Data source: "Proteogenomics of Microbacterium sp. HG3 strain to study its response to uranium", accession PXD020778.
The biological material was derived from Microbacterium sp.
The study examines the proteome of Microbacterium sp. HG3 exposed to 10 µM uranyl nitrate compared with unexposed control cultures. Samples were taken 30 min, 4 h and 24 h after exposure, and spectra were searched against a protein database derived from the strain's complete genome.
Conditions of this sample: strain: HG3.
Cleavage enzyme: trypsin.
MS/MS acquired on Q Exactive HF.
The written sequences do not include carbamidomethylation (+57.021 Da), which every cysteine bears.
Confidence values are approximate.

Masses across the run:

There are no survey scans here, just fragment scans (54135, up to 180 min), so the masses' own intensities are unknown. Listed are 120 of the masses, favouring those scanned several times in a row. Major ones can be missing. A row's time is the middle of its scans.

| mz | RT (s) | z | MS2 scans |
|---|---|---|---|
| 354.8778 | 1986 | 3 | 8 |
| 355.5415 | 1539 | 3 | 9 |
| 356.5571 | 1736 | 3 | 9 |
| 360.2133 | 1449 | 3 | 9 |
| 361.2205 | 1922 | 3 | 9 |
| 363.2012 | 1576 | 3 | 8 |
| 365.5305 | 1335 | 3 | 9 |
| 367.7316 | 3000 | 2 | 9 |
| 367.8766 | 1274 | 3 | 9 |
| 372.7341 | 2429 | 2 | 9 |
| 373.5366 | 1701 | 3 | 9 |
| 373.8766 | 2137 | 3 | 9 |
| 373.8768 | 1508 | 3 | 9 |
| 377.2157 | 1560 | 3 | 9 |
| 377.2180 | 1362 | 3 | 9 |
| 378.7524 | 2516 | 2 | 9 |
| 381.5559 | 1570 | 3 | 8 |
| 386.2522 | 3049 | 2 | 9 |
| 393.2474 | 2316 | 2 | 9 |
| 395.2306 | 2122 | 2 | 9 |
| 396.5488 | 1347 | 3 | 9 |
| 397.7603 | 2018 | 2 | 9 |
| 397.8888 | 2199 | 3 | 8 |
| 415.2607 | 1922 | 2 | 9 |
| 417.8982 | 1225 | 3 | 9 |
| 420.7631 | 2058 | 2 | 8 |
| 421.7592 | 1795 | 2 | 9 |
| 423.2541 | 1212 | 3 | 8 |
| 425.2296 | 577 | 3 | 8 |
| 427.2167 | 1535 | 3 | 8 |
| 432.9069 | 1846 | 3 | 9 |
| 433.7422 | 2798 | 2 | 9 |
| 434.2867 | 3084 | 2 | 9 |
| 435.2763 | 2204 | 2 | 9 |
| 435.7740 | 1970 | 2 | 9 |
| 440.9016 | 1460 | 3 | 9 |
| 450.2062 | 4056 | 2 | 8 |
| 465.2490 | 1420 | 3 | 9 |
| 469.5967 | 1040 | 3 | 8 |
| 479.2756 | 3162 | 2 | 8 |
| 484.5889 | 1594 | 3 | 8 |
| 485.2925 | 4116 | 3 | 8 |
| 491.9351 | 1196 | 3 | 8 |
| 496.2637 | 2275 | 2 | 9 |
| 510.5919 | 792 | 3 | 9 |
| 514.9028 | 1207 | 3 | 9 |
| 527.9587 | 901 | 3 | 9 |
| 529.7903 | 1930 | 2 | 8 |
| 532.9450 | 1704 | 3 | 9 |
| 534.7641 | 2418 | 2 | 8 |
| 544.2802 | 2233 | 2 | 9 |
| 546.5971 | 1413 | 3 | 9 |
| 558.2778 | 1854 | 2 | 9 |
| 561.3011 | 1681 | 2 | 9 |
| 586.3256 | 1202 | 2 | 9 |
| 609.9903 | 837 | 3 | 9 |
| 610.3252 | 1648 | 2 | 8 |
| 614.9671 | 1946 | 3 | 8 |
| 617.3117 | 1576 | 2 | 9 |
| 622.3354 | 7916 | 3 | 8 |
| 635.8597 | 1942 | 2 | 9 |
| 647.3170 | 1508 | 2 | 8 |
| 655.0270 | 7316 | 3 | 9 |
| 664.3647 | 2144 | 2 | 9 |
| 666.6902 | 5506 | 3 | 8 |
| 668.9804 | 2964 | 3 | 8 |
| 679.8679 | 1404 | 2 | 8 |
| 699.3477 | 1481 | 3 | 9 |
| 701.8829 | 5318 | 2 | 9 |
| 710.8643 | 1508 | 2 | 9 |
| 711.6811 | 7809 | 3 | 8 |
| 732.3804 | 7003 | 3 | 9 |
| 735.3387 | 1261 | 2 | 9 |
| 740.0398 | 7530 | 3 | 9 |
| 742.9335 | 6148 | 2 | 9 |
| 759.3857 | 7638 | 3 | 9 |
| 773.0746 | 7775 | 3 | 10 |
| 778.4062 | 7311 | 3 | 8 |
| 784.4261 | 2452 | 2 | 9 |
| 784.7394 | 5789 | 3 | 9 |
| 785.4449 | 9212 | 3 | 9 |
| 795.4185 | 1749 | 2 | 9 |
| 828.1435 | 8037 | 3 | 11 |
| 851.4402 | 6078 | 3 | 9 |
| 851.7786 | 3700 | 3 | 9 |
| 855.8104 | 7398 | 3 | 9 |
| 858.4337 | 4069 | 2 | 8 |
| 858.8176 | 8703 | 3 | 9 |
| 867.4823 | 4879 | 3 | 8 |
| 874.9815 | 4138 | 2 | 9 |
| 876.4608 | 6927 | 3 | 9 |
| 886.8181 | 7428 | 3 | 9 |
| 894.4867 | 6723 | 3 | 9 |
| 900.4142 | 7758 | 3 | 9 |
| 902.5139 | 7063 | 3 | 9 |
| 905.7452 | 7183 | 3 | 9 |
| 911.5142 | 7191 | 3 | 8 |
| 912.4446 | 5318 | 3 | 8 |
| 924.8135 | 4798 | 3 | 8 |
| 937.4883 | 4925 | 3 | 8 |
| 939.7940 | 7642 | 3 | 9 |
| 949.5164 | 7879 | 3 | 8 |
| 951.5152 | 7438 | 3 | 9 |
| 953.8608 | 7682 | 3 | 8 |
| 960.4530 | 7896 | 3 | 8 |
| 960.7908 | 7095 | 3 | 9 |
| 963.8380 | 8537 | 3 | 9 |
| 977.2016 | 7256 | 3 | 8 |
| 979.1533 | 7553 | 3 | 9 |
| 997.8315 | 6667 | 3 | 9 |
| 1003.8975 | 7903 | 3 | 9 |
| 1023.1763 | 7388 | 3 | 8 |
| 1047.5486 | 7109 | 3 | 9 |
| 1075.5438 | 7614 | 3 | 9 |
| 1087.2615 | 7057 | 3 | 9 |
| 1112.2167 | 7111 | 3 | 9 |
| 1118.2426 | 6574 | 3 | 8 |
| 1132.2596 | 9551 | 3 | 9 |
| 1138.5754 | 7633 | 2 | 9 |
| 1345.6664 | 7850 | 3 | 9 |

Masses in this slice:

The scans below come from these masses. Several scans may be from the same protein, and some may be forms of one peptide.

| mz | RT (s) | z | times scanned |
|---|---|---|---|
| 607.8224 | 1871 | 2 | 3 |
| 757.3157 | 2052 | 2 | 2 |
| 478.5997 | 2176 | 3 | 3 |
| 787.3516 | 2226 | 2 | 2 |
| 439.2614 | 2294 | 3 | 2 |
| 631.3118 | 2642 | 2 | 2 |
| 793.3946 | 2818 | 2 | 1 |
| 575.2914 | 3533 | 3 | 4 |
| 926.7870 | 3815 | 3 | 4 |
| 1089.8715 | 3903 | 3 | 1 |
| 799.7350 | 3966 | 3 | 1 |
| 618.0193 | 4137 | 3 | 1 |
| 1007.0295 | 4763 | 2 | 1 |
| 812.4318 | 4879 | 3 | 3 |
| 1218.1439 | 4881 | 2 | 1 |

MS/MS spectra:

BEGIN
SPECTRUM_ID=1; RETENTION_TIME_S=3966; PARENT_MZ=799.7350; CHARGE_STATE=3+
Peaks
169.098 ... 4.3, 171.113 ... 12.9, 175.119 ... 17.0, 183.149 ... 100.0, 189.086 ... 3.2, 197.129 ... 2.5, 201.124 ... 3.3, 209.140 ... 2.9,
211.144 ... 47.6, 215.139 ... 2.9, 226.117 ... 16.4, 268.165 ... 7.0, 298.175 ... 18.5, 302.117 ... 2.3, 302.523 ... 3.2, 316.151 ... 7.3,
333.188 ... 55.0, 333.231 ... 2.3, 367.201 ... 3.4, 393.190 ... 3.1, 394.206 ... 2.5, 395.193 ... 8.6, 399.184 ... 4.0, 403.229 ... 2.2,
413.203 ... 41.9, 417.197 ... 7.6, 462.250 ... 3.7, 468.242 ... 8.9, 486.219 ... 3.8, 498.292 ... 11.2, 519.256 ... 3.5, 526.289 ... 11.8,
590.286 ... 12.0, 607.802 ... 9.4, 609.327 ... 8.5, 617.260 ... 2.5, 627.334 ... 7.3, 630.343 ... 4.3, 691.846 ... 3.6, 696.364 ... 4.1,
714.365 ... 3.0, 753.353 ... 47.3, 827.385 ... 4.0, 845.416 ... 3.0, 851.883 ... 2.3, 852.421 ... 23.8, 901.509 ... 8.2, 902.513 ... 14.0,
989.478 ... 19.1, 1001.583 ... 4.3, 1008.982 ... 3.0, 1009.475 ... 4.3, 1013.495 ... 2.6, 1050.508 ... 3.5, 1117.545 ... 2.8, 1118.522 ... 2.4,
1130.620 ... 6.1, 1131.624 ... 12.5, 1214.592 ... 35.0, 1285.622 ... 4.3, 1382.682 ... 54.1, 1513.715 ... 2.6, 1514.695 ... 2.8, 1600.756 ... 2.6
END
Candidate: AVPLSDLTSMPAPQHVYAADGTR, firm, 99%
Annotated peaks:
int(PA): 169.098
b2: 171.113
y1: 175.119
int(PL-CO): 183.149
int(TS): 189.086
int(VP): 197.129
int(LS): 201.124
int(PL): 211.144
int(LT): 215.139
int(PQ): 226.117
b3: 268.165
int(PLS): 298.175
int(LSD): 316.151
y3: 333.188
int(PAPQ): 394.206
int(PLSD): 413.203
int(SDLT): 417.197
int(PQHV): 462.250
y5: 519.256
int(PLSDL): 526.289
y6: 590.286
y11++: 607.802
int(PLSDLT): 627.334
y13++: 691.846
y7: 753.353
y8: 852.421
y9: 989.478
y19++: 1008.982
y19++ 13C: 1009.475
y10: 1117.545
y11: 1214.592
y12: 1285.622
y13: 1382.682
y14: 1513.715
y15: 1600.756

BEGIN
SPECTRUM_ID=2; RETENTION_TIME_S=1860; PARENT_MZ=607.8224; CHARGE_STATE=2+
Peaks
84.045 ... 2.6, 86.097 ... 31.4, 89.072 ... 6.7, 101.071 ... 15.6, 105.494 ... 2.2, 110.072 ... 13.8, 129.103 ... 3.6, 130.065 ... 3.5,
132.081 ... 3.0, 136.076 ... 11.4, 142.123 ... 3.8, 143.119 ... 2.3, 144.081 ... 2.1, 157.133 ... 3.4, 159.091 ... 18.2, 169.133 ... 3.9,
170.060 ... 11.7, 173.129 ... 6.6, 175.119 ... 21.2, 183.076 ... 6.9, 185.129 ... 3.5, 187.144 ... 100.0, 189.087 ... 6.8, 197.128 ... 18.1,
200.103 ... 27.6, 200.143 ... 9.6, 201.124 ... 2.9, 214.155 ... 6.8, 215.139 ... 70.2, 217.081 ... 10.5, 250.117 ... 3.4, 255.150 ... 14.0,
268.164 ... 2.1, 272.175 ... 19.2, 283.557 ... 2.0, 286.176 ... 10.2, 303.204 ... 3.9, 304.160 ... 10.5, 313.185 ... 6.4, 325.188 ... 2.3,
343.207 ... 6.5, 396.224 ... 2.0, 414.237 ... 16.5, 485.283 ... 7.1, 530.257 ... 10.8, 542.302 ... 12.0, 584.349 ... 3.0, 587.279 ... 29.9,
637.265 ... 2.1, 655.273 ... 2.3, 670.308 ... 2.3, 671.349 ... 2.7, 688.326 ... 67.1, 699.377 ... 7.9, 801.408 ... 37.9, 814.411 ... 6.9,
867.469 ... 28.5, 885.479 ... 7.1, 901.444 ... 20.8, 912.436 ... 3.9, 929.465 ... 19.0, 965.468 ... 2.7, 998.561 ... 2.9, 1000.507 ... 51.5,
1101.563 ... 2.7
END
Candidate: ITVSDDVAAPAR, firm, 99%
Annotated peaks:
imm L/I: 86.097
int(TV-CO): 173.129
y1: 175.119
a2: 187.144
b2-H2O: 197.128
int(TV): 201.124
b2: 215.139
y3: 343.207
y5: 485.283
y6: 584.349
y7: 699.377
b8: 801.408
y8: 814.411
y9: 901.444
y10: 1000.507
y11: 1101.563
Probably mixed in: TLAQITGPEER [z=2] - b3 286.176, y2 304.160, b4 414.237, y4 530.257, y5 587.279, y6 688.326, y8 929.465

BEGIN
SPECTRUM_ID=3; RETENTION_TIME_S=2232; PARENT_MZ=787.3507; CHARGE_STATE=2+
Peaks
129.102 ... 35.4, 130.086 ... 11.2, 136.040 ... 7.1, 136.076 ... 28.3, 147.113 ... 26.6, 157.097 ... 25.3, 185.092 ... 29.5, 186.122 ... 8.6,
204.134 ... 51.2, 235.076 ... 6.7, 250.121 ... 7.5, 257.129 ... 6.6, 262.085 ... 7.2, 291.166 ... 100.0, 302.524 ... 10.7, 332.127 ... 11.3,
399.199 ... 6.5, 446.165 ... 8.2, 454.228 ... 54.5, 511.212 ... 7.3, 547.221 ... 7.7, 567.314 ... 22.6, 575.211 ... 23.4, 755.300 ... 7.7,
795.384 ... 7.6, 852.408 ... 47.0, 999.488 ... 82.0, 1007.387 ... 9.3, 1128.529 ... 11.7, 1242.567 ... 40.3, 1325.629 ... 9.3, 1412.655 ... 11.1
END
Candidate: PSM[Oxidation]NEFGNNLYSGK, firm, 99%
Protein: Protein-export membrane protein SecF (secF, A0AAD3ZZW4, Microbacterium maritypicum)
Annotated peaks:
y1-H2O: 129.102
y1-NH3: 130.086
imm Y: 136.076
y1: 147.113
a2: 157.097
b2: 185.092
y2-H2O: 186.122
y2: 204.134
int(SM[Oxidation]): 235.076
int(M[Oxidation]N): 262.085
y3: 291.166
b3: 332.127
int(GNNL): 399.199
b4: 446.165
y4: 454.228
b5-CH4SO: 511.212
a5: 547.221
y5: 567.314
b5: 575.211
y9: 999.488
b9: 1007.387
y10: 1128.529
y11: 1242.567

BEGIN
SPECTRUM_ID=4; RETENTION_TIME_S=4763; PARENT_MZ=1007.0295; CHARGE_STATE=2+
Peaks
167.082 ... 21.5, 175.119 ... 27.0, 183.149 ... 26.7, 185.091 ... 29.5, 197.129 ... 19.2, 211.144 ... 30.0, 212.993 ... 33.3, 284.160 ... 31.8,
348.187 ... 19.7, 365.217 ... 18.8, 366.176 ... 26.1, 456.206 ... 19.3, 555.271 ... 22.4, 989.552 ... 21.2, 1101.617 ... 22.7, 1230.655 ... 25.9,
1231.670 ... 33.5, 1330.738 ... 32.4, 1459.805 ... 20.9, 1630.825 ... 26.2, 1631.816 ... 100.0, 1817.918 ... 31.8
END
Candidate: VPSVGDEVELDTGTLQVVR, good, 90%
Annotated peaks:
y1: 175.119
b2: 197.129
b3: 284.160
b4-H2O: 365.217
int(PSVGD): 456.206
b6: 555.271
y10: 1101.617
y11: 1230.655
y15: 1630.825

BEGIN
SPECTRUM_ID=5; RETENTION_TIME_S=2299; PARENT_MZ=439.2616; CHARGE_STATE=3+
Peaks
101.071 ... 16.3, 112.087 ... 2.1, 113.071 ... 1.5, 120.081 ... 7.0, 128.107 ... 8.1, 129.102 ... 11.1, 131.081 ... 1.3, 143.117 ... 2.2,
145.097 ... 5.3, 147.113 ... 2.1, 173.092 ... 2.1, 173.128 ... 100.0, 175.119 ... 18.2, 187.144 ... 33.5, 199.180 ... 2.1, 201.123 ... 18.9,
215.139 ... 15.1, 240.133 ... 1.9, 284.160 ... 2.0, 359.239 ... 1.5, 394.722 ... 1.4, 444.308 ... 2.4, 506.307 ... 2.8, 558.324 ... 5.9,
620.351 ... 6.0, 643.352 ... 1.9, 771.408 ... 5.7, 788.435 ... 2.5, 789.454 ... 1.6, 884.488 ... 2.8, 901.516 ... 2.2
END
Candidate: TVTLLGASEIRR, good, 90%
Annotated peaks:
imm R-NH3: 112.087
a2: 173.128
y1: 175.119
int(TL-CO): 187.144
b2: 201.123
int(TL): 215.139
b3-H2O: 284.160
y7++: 394.722
y3: 444.308
y10++: 558.324
y5-NH3: 643.352
y7-NH3: 771.408
y7: 788.435
y8-NH3: 884.488
y8: 901.516

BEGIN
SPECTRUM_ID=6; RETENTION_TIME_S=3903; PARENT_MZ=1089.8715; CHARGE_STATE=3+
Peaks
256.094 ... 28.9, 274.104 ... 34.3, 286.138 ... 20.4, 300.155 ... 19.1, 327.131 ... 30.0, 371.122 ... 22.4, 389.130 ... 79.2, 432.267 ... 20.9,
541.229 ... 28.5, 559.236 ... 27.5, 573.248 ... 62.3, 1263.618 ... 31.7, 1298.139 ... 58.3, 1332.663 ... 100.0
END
Candidate: AIDGTDVPVVAQSICVHGDSPGSVAMAAETRR isolated at M+1, tentative, 60%
Annotated peaks:
int(DGT-H2O): 256.094
int(DGT): 274.104
int(IDG): 286.138
b3: 300.155
int(DGTD): 389.130
y3: 432.267
b6: 573.248
y25++: 1298.139
y13: 1332.663

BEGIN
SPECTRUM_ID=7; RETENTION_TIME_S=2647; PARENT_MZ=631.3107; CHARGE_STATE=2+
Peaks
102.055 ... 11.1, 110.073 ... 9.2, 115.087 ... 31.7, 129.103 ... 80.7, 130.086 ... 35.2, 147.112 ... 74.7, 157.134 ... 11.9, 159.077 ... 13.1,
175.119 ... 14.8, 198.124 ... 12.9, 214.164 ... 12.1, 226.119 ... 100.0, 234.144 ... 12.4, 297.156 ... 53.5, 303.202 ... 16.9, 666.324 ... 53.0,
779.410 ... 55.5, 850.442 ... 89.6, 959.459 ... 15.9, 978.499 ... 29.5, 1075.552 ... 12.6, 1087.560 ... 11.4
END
Candidate: GEPQALGEFASR, firm, 99%
Protein: Glycogen operon protein GlgX homolog (glgX_1, A0A4Y3QN28, Microbacterium testaceum)
Annotated peaks:
imm E: 102.055
a2: 159.077
y1: 175.119
int(PQA): 297.156
y6: 666.324
y7: 779.410
y8: 850.442
y9: 978.499
y10: 1075.552

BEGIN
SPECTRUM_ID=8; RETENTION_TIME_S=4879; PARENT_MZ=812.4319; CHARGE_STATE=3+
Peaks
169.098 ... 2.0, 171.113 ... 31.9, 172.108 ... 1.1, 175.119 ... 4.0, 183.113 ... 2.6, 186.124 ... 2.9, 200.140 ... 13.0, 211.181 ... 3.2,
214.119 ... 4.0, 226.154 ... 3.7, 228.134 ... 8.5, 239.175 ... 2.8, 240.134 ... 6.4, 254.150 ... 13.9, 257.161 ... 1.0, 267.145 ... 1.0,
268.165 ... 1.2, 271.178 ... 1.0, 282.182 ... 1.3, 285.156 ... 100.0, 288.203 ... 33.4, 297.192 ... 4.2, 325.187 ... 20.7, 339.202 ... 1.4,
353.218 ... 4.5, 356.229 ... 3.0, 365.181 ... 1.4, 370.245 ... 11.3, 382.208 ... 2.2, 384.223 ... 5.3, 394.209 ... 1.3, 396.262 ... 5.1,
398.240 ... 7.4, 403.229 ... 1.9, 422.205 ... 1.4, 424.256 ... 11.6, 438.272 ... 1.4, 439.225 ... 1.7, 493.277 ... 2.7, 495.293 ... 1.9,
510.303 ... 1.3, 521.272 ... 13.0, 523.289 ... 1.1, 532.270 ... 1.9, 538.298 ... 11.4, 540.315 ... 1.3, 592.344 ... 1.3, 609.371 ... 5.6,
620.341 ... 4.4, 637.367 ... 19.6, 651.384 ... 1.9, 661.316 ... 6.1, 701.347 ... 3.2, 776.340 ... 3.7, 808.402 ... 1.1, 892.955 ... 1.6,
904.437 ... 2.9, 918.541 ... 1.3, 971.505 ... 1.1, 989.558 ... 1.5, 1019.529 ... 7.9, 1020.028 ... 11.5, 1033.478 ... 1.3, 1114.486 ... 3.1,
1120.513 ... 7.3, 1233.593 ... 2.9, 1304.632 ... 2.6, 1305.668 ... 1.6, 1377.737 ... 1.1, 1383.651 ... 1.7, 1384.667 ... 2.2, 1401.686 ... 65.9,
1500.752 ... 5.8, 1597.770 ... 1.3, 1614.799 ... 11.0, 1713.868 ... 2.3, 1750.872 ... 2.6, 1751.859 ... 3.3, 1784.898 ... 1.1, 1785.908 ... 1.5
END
Candidate: GINLPGVAVNVPALSEKDEEDLR, firm, 99%
Annotated peaks:
int(PA): 169.098
b2: 171.113
y1: 175.119
int(VN-CO): 186.124
int(IN-CO): 200.140
int(VN): 214.119
int(IN): 228.134
int(PGV): 254.150
a3: 257.161
b3-H2O: 267.145
int(LPG): 268.165
y2-NH3: 271.178
int(PAL): 282.182
b3: 285.156
y2: 288.203
int(NLP): 325.187
a4: 370.245
int(NLPG): 382.208
int(VAVN): 384.223
b4: 398.240
y3: 403.229
int(PGVAV): 424.256
int(INLP): 438.272
b5: 495.293
y4: 532.270
int(PGVAVN): 538.298
b7: 651.384
y5: 661.316
y12++: 701.347
y6: 776.340
y16++: 892.955
y7: 904.437
y19++: 1019.529
y19++ 13C: 1020.028
y8: 1033.478
y9: 1120.513
y10: 1233.593
y11: 1304.632
y12-NH3: 1384.667
y12: 1401.686
y13: 1500.752
y14-NH3: 1597.770
y14: 1614.799
y15: 1713.868
y16: 1784.898
y16 13C: 1785.908

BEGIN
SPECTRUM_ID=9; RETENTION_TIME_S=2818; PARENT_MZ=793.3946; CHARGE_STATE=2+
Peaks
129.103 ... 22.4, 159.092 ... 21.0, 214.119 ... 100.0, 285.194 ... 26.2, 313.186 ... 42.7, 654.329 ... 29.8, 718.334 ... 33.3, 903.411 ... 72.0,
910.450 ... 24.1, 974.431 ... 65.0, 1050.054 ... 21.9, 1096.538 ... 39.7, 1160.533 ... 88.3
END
Candidate: AAAVIWAANPGM[Oxidation]QGGR, good, 90%
Protein: Glycoside hydrolase family 3 C-terminal domain-containing protein (NMQ05_01810, A0ACD4B782, Microbacterium maritypicum)
Annotated peaks:
imm W: 159.092
b3: 214.119
a4: 285.194
b4: 313.186
y7-CH4SO: 654.329
y7: 718.334
y9: 903.411
y10-CH4SO: 910.450
y10: 974.431
y11: 1160.533

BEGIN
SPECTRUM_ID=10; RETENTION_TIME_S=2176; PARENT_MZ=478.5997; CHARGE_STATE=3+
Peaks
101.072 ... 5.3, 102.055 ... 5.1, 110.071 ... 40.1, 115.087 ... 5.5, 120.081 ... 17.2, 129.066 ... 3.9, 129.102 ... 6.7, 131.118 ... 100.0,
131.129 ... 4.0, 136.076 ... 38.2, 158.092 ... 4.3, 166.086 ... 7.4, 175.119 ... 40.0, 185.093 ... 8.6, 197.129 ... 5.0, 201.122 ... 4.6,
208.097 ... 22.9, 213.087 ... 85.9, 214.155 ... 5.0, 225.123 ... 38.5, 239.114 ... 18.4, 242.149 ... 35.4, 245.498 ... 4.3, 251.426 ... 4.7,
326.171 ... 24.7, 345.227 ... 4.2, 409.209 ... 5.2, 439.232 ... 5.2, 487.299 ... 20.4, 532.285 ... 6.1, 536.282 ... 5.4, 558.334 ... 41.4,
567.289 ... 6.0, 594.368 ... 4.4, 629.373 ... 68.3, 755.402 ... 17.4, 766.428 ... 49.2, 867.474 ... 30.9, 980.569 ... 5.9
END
Candidate: IQPDITHAAAAAVR, firm, 99%
Protein: Glycoside hydrolase family 3 C-terminal domain-containing protein (NMQ05_01810, A0ACD4B782, Microbacterium maritypicum)
Annotated peaks:
imm Q: 101.072
imm H: 110.071
y1-NH3: 158.092
y1: 175.119
int(PD-CO): 185.093
int(PD): 213.087
a2: 214.155
b2-NH3: 225.123
int(TH): 239.114
b2: 242.149
int(PDI): 326.171
y3: 345.227
y5: 487.299
b11-H2O++: 536.282
y6: 558.334
y7: 629.373
y8: 766.428
y9: 867.474
y10: 980.569

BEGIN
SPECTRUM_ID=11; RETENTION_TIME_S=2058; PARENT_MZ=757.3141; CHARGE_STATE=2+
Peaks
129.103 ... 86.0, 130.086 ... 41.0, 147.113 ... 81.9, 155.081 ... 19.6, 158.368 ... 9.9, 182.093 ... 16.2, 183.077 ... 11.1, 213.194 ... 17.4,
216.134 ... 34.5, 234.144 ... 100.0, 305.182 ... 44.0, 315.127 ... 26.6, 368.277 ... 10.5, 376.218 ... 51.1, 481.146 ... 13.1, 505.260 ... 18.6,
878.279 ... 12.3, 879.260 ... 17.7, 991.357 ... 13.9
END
Candidate: unassigned

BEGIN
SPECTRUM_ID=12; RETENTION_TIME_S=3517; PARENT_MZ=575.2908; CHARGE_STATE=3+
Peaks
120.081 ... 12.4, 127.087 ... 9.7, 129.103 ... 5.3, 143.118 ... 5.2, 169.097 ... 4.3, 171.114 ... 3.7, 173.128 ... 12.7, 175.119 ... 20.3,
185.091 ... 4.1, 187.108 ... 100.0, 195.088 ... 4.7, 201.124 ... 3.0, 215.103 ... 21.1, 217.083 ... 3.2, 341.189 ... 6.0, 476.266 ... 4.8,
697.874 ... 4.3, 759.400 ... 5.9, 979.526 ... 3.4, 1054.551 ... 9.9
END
Candidate: DVDPSRPTPPWMVAR, good, 90%
Annotated peaks:
int(VA-CO): 143.118
int(VA): 171.114
y1: 175.119
int(PS): 185.091
a2: 187.108
b2: 215.103
y4: 476.266
y12++: 697.874
y6: 759.400
y9: 1054.551

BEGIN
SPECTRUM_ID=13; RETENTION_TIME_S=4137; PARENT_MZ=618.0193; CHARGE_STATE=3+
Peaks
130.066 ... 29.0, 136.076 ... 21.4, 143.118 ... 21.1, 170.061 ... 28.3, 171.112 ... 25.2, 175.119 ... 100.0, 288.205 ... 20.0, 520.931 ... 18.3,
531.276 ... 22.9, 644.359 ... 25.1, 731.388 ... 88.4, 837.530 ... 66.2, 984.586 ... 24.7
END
Candidate: RLLVGALNFHSLMAPGR, good, 90%
Annotated peaks:
y1: 175.119
y5: 531.276
y6: 644.359
y7: 731.388
b8: 837.530
b9: 984.586

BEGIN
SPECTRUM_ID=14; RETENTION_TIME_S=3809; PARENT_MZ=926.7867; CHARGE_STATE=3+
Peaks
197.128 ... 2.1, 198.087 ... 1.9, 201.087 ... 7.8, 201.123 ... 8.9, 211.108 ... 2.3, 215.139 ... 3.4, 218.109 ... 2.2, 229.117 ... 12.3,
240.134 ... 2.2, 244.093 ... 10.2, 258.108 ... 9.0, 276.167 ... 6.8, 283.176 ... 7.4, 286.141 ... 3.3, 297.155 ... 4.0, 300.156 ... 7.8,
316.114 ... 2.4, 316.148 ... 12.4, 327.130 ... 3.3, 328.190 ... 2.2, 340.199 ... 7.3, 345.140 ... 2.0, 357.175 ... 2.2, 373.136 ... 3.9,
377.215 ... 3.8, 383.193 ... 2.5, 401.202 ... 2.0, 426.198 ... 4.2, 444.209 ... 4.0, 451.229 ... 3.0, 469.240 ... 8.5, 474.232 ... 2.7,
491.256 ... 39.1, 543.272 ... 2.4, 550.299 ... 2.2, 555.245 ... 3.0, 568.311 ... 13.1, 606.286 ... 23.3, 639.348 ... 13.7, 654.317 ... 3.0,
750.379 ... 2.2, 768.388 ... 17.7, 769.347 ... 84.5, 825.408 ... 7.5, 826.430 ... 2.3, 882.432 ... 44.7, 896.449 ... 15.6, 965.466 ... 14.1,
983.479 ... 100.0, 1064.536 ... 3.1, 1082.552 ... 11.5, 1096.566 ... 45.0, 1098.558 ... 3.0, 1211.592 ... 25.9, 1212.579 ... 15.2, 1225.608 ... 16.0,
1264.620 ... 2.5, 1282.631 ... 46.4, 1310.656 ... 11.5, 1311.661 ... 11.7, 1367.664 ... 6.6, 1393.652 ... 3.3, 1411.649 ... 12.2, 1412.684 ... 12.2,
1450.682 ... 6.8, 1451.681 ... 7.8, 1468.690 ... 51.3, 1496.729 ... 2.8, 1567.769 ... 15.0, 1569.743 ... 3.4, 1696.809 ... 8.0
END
Candidate: GPGKEVAEGASVEVGEGELTIYDNTTR, firm, 99%
Annotated peaks:
int(LT-H2O): 197.128
int(AE): 201.087
int(EV-CO): 201.123
int(EV-H2O): 211.108
int(LT): 215.139
int(EV): 229.117
int(GEG): 244.093
int(AEG): 258.108
y2: 276.167
int(PGK): 283.176
int(EVG): 286.141
int(EVA): 300.156
int(EGE): 316.114
int(SVE): 316.148
b4: 340.199
int(EGAS): 345.140
int(VAEG): 357.175
int(GEGE): 373.136
y3: 377.215
int(GELT): 401.202
b5-H2O: 451.229
b5: 469.240
y4-NH3: 474.232
y4: 491.256
b6-H2O: 550.299
b6: 568.311
y5: 606.286
b7: 639.348
b8-H2O: 750.379
b8: 768.388
y6: 769.347
b9: 825.408
y7: 882.432
b10: 896.449
b11-H2O: 965.466
b11: 983.479
b12-H2O: 1064.536
b12: 1082.552
y9: 1096.566
b13: 1211.592
y10: 1225.608
y11-H2O: 1264.620
y11: 1282.631
b14: 1310.656
b14 13C: 1311.661
b15: 1367.664
y12-H2O: 1393.652
y13-H2O: 1450.682
y13-NH3: 1451.681
y13: 1468.690
b16: 1496.729
y14: 1567.769
y15: 1696.809

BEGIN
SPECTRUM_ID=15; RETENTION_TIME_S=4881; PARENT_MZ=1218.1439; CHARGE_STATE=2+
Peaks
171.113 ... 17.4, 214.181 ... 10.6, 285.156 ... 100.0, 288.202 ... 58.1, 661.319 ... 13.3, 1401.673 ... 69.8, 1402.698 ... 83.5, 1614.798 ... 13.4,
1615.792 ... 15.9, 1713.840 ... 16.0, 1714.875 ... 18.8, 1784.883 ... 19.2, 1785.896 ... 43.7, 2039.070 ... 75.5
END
Same neutral mass as scan 8, at another charge and at about the same time. Recurring here: that scan's b2, b3, y2, y5, y12, y14, y15 and y16.
Candidate: GINLPGVAVNVPALSEKDEEDLR, good, 90%
Annotated peaks:
b2: 171.113
b3: 285.156
y2: 288.202
y5: 661.319
y12: 1401.673
y14: 1614.798
y14 13C: 1615.792
y15: 1713.840
y16: 1784.883

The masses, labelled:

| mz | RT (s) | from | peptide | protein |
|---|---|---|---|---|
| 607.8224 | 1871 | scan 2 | ITVSDDVAAPAR | - |
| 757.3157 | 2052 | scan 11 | no label | - |
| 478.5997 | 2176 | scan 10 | IQPDITHAAAAAVR | Glycoside hydrolase family 3 C-terminal domain-containing protein (A0ACD4B782) |
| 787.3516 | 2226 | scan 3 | PSM[Oxidation]NEFGNNLYSGK | secF |
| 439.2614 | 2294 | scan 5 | TVTLLGASEIRR | - |
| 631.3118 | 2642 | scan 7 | GEPQALGEFASR | Glycogen operon protein GlgX homolog (A0A4Y3QN28) |
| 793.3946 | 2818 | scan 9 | AAAVIWAANPGM[Oxidation]QGGR | Glycoside hydrolase family 3 C-terminal domain-containing protein (A0ACD4B782) |
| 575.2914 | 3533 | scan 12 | DVDPSRPTPPWMVAR | - |
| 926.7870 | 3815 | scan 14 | GPGKEVAEGASVEVGEGELTIYDNTTR | - |
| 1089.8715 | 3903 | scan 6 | AIDGTDVPVVAQSICVHGDSPGSVAMAAETRR isolated at M+1 (uncertain) | - |
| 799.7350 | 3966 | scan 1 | AVPLSDLTSMPAPQHVYAADGTR | - |
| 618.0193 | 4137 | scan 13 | RLLVGALNFHSLMAPGR | - |
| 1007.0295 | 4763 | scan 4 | VPSVGDEVELDTGTLQVVR | - |
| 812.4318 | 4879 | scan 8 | GINLPGVAVNVPALSEKDEEDLR | - |
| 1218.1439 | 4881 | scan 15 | GINLPGVAVNVPALSEKDEEDLR | - |

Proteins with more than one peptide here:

- Scans 9 and 10: 2 peptides of Glycoside hydrolase family 3 C-terminal domain-containing protein (NMQ05_01810, A0ACD4B782, Microbacterium maritypicum). These scans cover residues 283-296 and 555-570 of its 748 residues.